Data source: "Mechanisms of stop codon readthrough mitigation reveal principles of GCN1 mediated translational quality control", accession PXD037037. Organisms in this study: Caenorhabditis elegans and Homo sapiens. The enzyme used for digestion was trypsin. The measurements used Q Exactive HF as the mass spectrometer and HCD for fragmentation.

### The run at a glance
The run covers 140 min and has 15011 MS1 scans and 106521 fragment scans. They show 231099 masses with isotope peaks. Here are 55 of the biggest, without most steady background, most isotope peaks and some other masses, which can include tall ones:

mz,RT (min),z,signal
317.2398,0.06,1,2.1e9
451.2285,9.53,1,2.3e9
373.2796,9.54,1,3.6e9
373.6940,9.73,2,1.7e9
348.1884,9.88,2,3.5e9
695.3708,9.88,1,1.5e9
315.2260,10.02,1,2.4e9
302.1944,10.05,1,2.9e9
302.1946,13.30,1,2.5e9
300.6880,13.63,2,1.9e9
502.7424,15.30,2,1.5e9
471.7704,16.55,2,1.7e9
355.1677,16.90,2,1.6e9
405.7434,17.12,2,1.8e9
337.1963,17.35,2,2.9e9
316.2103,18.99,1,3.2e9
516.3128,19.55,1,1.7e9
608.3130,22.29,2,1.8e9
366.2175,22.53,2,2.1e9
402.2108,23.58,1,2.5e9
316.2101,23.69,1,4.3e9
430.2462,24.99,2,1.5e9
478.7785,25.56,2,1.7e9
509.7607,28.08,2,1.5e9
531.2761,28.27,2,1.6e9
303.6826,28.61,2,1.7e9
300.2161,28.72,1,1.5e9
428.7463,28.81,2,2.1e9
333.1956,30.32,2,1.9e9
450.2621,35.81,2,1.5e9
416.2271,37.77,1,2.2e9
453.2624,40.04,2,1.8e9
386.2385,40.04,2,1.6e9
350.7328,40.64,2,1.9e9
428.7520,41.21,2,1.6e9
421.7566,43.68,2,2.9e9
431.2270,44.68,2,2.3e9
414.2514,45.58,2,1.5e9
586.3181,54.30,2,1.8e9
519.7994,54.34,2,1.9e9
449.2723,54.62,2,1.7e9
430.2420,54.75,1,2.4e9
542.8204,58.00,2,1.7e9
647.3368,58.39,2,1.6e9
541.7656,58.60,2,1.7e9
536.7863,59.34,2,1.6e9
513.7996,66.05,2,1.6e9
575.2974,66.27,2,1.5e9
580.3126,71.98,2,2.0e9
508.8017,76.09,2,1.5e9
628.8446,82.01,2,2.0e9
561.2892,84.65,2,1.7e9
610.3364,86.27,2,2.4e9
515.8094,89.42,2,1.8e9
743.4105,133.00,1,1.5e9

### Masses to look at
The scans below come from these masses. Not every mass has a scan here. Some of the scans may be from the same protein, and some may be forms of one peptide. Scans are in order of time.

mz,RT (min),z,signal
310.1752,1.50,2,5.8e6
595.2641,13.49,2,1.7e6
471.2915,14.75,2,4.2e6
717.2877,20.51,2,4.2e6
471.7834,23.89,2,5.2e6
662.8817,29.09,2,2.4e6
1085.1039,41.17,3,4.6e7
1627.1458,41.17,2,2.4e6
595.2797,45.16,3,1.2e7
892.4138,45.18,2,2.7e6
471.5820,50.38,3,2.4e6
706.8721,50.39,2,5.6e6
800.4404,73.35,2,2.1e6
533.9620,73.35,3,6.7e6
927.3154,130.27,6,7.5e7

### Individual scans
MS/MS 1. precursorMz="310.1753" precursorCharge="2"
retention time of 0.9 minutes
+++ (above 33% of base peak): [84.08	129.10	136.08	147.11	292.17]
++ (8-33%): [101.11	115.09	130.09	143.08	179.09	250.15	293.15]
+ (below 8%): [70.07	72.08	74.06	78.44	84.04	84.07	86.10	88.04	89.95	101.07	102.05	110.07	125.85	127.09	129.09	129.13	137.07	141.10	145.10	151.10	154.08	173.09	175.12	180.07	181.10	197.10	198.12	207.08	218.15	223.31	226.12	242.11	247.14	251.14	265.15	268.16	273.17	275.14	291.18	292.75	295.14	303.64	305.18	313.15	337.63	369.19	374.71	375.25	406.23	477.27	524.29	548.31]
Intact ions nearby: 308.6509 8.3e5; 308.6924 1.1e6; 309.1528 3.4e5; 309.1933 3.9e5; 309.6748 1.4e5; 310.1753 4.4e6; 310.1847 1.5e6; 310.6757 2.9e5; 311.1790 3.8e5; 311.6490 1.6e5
Top hit: AAATSAK (fairly confident, 90%)
Source protein: Nucleolin (NCL, P19338, Homo sapiens)
Ion assignments: 74.06: Imm-T; 84.08: Imm-K-NH3; 101.11: Imm-K; 115.09: a2+; 129.10: y1-H2O+; 130.09: y1-NH3+; 143.08: b2+; 147.11: y1+; 218.15: y2+; 305.18: y3+; 406.23: y4+; 477.27: y5+; 548.31: y6+

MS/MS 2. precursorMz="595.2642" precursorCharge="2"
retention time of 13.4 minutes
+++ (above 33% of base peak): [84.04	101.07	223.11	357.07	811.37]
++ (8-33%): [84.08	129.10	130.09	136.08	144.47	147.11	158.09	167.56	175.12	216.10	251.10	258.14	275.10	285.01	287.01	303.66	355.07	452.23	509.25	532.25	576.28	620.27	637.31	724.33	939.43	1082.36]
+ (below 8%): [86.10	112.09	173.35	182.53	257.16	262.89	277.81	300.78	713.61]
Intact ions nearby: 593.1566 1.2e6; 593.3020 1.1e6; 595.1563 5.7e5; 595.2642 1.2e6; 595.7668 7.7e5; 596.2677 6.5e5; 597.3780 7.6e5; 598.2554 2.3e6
Top hit: SYQSSQGGYGR (confident, 99%)
Source protein: Interleukin enhancer-binding factor 3 (ILF3, Q12906, Homo sapiens)
Ion assignments: 84.04: Imm-Q-NH3; 101.07: Imm-Q; 112.09: Imm-R-NH3; 136.08: Imm-Y; 158.09: y1-NH3+; 175.12: y1+; 216.10: int QS; 223.11: a2+; 251.10: b2+; 452.23: y4+; 509.25: y5+; 620.27: y6-NH3+; 637.31: y6+; 724.33: y7+; 811.37: y8+; 939.43: y9+

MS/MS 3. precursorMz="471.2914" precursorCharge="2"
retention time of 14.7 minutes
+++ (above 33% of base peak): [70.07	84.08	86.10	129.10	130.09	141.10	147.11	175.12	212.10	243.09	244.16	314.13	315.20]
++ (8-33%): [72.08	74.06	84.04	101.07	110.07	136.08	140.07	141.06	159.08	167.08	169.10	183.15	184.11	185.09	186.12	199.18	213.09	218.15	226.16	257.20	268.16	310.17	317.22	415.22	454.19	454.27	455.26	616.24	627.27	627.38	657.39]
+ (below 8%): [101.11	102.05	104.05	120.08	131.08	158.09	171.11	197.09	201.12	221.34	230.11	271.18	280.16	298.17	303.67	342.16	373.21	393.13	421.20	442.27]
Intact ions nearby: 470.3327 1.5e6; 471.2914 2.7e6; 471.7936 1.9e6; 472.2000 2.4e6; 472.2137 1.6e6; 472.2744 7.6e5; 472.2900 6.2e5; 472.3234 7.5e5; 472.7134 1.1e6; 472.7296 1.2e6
Top hit: K(cam)VAVATPAK (fairly confident, 85%)
Source protein: Nucleolin (NCL, P19338, Homo sapiens)
Ion assignments: 70.07: Imm-P; 72.08: Imm-V; 74.06: Imm-T; 84.08: Imm-K-NH3; 101.11: Imm-K; 129.10: y1-H2O+; 130.09: y1-NH3+; 147.11: y1+; 201.12: y2-NH3+; 218.15: y2+; 257.20: a2+; 268.16: b2-NH3+; 298.17: y3-NH3+; 315.20: y3+; 627.38: b6+; 657.39: y7+

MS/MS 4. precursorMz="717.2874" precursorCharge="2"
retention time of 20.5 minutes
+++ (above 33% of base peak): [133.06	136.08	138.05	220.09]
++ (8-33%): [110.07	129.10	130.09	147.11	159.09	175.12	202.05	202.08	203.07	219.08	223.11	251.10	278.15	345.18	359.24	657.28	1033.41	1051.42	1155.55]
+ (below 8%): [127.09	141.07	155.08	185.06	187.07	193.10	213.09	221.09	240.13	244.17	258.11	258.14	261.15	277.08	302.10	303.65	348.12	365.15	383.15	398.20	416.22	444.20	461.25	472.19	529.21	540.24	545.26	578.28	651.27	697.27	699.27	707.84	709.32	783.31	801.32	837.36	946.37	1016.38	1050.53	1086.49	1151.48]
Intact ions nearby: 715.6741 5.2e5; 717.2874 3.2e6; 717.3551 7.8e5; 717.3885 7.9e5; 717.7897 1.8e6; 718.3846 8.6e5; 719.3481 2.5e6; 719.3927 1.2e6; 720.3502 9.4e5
Top hit: GYNHGQGSYSYSN (confident, 99%)
Source protein: Interleukin enhancer-binding factor 3 (ILF3, Q12906, Homo sapiens)
Ion assignments: 110.07: Imm-H; 133.06: y1+; 136.08: Imm-Y; 193.10: a2+; 202.08: y2-H2O+; 203.07: y2-NH3+; 220.09: y2+; 221.09: b2+; 223.11: int SY-CO; 251.10: int SY; 365.15: y3-H2O+; 383.15: y3+; 444.20: a4+; 472.19: b4+; 529.21: b5+; 651.27: b12++; 657.28: b6+; 697.27: b7-NH3+; 783.31: b8-H2O+; 801.32: b8+; 946.37: b9-H2O+; 1033.41: b10-H2O+; 1051.42: b10+

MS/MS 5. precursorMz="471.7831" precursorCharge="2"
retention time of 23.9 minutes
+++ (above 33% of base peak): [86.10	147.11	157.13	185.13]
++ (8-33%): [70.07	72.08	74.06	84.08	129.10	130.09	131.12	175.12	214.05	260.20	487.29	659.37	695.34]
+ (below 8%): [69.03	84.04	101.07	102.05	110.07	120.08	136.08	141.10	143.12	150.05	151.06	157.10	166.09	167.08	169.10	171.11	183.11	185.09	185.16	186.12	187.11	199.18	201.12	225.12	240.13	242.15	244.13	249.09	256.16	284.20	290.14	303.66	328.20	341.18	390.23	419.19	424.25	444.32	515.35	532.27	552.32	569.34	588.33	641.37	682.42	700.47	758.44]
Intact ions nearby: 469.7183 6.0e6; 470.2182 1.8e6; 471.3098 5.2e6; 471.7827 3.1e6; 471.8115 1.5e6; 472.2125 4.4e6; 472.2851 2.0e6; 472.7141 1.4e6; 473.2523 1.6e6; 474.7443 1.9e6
Top hit: ALVATPGK(cm)K (leaning, 75%)
Source protein: Nucleolin (NCL, P19338, Homo sapiens), if the peptide is right
Ion assignments: 70.07: Imm-P; 72.08: Imm-V; 74.06: Imm-T; 84.08: Imm-K-NH3; 86.10: Imm-L/I; 129.10: y1-H2O+; 130.09: y1-NH3+; 143.12: int VA-CO; 147.11: y1+; 157.13: a2+; 171.11: int VA; 185.13: b2+; 244.13: int GK(cm); 284.20: b3+; 341.18: int PGK(cm); 390.23: y3+; 487.29: y4+; 588.33: y5+; 641.37: y6-H2O+; 659.37: y6+; 758.44: y7+

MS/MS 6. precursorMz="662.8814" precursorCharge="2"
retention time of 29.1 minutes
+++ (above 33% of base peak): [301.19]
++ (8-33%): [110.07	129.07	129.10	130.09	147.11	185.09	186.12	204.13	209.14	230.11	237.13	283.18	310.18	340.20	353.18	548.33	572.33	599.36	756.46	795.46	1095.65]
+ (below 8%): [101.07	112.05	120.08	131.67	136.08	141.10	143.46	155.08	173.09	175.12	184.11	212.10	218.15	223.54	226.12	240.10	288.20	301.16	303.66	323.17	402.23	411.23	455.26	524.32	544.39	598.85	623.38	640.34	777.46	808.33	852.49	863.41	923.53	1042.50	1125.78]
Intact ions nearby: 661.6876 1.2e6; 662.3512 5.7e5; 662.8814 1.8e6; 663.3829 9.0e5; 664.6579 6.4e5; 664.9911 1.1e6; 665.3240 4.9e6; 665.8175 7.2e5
Top hit: GATPGK(cam)ALVATPGK (leaning, 70%)
Source protein: Nucleolin (NCL, P19338, Homo sapiens), if the peptide is right
Ion assignments: 101.07: a2+; 129.07: b2+; 129.10: y1-H2O+; 130.09: y1-NH3+; 147.11: y1+; 155.08: int PG; 173.09: int AT; 186.12: y2-H2O+; 204.13: y2+; 212.10: b3-H2O+; 230.11: b3+; 283.18: y3-H2O+; 301.19: y3+; 340.20: int PGK(cam); 402.23: y4+; 411.23: int PGK(cam)A; 455.26: y5-H2O+; 524.32: int PGK(cam)AL; 548.33: y11++; 598.85: y12++; 640.34: b7+; 756.46: y8+; 852.49: b9+; 923.53: b10+; 1095.65: y11+

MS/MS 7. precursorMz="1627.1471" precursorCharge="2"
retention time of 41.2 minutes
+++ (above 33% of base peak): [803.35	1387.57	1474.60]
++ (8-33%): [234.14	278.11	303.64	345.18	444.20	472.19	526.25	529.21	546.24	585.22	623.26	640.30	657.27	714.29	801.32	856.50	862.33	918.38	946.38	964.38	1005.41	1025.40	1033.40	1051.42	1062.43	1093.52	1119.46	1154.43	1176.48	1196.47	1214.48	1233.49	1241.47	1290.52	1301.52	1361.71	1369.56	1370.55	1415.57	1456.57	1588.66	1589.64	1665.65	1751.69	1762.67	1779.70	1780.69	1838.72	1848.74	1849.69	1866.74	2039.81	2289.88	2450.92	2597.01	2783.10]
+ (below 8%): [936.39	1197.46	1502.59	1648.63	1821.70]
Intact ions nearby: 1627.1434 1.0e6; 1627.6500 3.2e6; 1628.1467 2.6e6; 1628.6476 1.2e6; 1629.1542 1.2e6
Relative to scan 4, this peptide measures about 1819.72 Da heavier. Recurring here: scan 4's b4+, b5+, b6+, b8+ and b10+. Shifted by that mass: that scan's y2+ to 2039.81 (y20+ here).
Top hit: GYNHGQGSYSYSNSYNSPGGGGGSDYNYESK (confident, 99%)
Source protein: Interleukin enhancer-binding factor 3 (ILF3, Q12906, Homo sapiens)
Ion assignments: 234.14: y2+; 278.11: int YN; 345.18: y3-H2O+; 444.20: a4+; 472.19: b4+; 526.25: y4+; 529.21: b5+; 623.26: y5-NH3+; 640.30: y5+; 657.27: b6+; 714.29: b7+; 801.32: b8+; 803.35: y6+; 918.38: y7+; 936.39: a9+; 946.38: b9-H2O+; 964.38: b9+; 1005.41: y8+; 1033.40: b10-H2O+; 1051.42: b10+; 1062.43: y9+; 1119.46: y10+; 1176.48: y11+; 1196.47: b11-H2O+; 1197.46: b11-NH3+; 1214.48: b11+; 1233.49: y12+; 1290.52: y13+; 1301.52: b12+; 1369.56: y14-H2O+; 1370.55: y14-NH3+; 1387.57: y14+; 1415.57: b13+; 1474.60: y15+; 1502.59: b14+; 1588.66: y16+; 1589.64: y30-H2O++; 1648.63: b15-NH3+; 1665.65: b15+; 1751.69: y17+; 1762.67: b16-NH3+; 1779.70: b16+; 1821.70: y18-NH3+; 1838.72: y18+; 1848.74: b17-H2O+; 1849.69: b17-NH3+; 1866.74: b17+; 2039.81: y20+; 2289.88: y22+; 2450.92: b25+; 2597.01: y25+

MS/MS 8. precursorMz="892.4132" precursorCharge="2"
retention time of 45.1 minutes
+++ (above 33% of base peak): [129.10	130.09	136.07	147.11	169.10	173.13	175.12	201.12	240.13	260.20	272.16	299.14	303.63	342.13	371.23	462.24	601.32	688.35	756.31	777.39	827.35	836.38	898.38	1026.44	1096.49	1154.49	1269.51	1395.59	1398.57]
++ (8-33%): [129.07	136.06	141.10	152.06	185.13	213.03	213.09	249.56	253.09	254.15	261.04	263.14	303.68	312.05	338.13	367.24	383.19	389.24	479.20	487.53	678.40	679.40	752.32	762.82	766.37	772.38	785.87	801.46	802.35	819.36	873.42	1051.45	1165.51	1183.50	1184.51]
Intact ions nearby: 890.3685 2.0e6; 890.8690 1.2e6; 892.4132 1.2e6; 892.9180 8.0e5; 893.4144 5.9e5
Top hit: HDLDRDC(cam)ALSPDELK (confident, 99%)
Source protein: Mitochondrial Rho GTPase 1 (RHOT1, Q8IXI2, Homo sapiens)
Ion assignments: 129.10: y1-H2O+; 130.09: y1-NH3+; 147.11: y1+; 253.09: b2+; 254.15: int ALS-H2O; 260.20: y2+; 272.16: int ALS; 342.13: int PDE; 371.23: y3-H2O+; 389.24: y3+; 601.32: y5+; 688.35: y6+; 752.32: b6+; 762.82: b13++; 766.37: y13++; 819.36: b14++; 1096.49: b9+; 1165.51: b10-H2O+; 1183.50: b10+; 1184.51: b10+ M+1; 1395.59: b12+

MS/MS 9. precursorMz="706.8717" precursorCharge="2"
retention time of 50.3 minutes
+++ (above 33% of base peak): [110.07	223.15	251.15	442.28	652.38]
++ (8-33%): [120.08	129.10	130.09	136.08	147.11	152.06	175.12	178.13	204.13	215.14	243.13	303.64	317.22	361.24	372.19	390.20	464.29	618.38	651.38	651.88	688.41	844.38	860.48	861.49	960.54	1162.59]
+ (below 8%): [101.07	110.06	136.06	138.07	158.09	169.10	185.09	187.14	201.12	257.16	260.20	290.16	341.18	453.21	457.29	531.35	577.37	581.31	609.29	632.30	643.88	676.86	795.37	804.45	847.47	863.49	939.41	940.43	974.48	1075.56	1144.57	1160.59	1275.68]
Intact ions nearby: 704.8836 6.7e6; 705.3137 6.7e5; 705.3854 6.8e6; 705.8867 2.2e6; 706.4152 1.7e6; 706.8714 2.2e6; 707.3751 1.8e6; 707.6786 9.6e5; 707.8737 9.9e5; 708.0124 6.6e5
Top hit: HISDGVADSGLTLK (confident, 99%)
Source protein: Mitochondrial Rho GTPase 1 (RHOT1, Q8IXI2, Homo sapiens)
Ion assignments: 110.07: Imm-H; 129.10: y1-H2O+; 130.09: y1-NH3+; 147.11: y1+; 187.14: int LT-CO; 201.12: int IS; 215.14: int LT; 223.15: a2+; 251.15: b2+; 260.20: y2+; 361.24: y3+; 453.21: b4+; 531.35: y5+; 581.31: a6+; 609.29: b6+; 618.38: y6+; 795.37: b8+; 804.45: y8+; 939.41: b10+; 960.54: y10+; 1075.56: y11+; 1162.59: y12+; 1275.68: y13+

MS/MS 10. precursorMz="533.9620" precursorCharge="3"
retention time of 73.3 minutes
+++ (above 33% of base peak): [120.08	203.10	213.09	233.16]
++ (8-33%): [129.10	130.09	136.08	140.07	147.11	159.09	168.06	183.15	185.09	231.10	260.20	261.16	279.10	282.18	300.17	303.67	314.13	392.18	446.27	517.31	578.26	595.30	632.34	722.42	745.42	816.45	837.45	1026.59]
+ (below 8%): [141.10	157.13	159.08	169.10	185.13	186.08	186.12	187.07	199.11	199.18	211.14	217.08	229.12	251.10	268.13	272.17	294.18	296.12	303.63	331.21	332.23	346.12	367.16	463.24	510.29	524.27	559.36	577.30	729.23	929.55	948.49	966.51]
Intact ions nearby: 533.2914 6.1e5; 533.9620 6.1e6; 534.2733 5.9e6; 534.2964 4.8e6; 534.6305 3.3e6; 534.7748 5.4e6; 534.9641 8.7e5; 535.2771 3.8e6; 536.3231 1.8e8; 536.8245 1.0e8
Top hit: LFPDTPLALDANK(cam)K (fairly confident, 90%)
Source protein: Interleukin enhancer-binding factor 3 (ILF3, Q12906, Homo sapiens)
Ion assignments: 120.08: Imm-F; 129.10: y1-H2O+; 130.09: y1-NH3+; 147.11: y1+; 157.13: int LA-CO; 159.08: int DA-CO; 183.15: int PL-CO; 185.09: int PD-CO; 185.13: int LA; 187.07: int DA; 199.11: int TP; 211.14: int PL; 213.09: int PD; 217.08: int DT; 229.12: int LD; 233.16: a2+; 261.16: b2+; 282.18: int PLA; 296.12: int PDT-H2O; 300.17: int NK(cam); 314.13: int PDT; 332.23: y2+; 446.27: y3+; 510.29: int PLALD; 517.31: y4+; 524.27: int PDTPL; 595.30: int PDTPLA; 632.34: y5+; 745.42: y6+; 816.45: y7+; 837.45: b8-H2O+; 929.55: y8+; 1026.59: y9+

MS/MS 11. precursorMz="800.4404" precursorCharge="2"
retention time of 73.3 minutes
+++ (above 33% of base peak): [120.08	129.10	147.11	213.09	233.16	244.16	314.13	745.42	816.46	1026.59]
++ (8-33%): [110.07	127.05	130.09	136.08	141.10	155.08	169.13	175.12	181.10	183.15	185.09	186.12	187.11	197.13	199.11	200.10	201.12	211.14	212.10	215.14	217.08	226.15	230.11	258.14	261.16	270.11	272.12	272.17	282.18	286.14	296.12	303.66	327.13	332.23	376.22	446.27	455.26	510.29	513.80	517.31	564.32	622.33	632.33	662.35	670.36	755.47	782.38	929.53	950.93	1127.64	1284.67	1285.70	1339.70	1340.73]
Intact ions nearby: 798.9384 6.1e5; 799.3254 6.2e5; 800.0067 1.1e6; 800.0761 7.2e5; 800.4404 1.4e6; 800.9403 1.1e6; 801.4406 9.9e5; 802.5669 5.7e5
The same neutral mass as scan 10, at another charge and at about the same time. Recurring here: that scan's y2+, y3+, y4+, y5+, y6+, y7+, y8+ and y9+.
Top hit: LFPDTPLALDANK(cam)K (fairly confident, 90%)
Source protein: Interleukin enhancer-binding factor 3 (ILF3, Q12906, Homo sapiens)
Ion assignments: 120.08: Imm-F; 129.10: y1-H2O+; 130.09: y1-NH3+; 147.11: y1+; 233.16: a2+; 261.16: b2+; 282.18: int PLA; 296.12: int PDT-H2O; 314.13: int PDT; 332.23: y2+; 446.27: y3+; 510.29: int PLALD; 513.80: y9++; 517.31: y4+; 564.32: y10++; 632.33: y5+; 670.36: y12++; 745.42: y6+; 816.46: y7+; 929.53: y8+; 1026.59: y9+; 1127.64: y10+; 1339.70: y12+

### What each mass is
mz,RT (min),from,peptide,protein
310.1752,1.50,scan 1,AAATSAK,NCL
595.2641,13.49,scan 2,SYQSSQGGYGR,ILF3
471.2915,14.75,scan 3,K(cam)VAVATPAK,NCL
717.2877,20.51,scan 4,GYNHGQGSYSYSN,ILF3
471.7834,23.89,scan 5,ALVATPGK(cm)K (uncertain),"NCL, if the peptide is right"
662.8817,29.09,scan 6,GATPGK(cam)ALVATPGK (uncertain),"NCL, if the peptide is right"
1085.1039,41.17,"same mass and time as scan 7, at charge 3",GYNHGQGSYSYSNSYNSPGGGGGSDYNYESK,ILF3
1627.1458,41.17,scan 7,GYNHGQGSYSYSNSYNSPGGGGGSDYNYESK,ILF3
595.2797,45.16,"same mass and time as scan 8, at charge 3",HDLDRDC(cam)ALSPDELK,RHOT1
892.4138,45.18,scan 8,HDLDRDC(cam)ALSPDELK,RHOT1
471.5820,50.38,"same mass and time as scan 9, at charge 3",HISDGVADSGLTLK,RHOT1
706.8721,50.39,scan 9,HISDGVADSGLTLK,RHOT1
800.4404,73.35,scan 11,LFPDTPLALDANK(cam)K,ILF3
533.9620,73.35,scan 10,LFPDTPLALDANK(cam)K,ILF3
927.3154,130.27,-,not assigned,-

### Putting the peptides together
- Scans 1 and 3: 2 peptides of Nucleolin (NCL, P19338, Homo sapiens). These scans cover residues 56-62 and 71-79 of its 710 residues. Scans 5 and 6 may belong here too.
- Scans 2, 4, 7, 10 and 11: 4 peptides of Interleukin enhancer-binding factor 3 (ILF3, Q12906, Homo sapiens). These scans cover residues 588-601, 776-806 and 873-883 of its 894 residues.
- Scans 8 and 9: 2 peptides of Mitochondrial Rho GTPase 1 (RHOT1, Q8IXI2, Homo sapiens). These scans cover residues 236-249 and 316-330 of its 618 residues.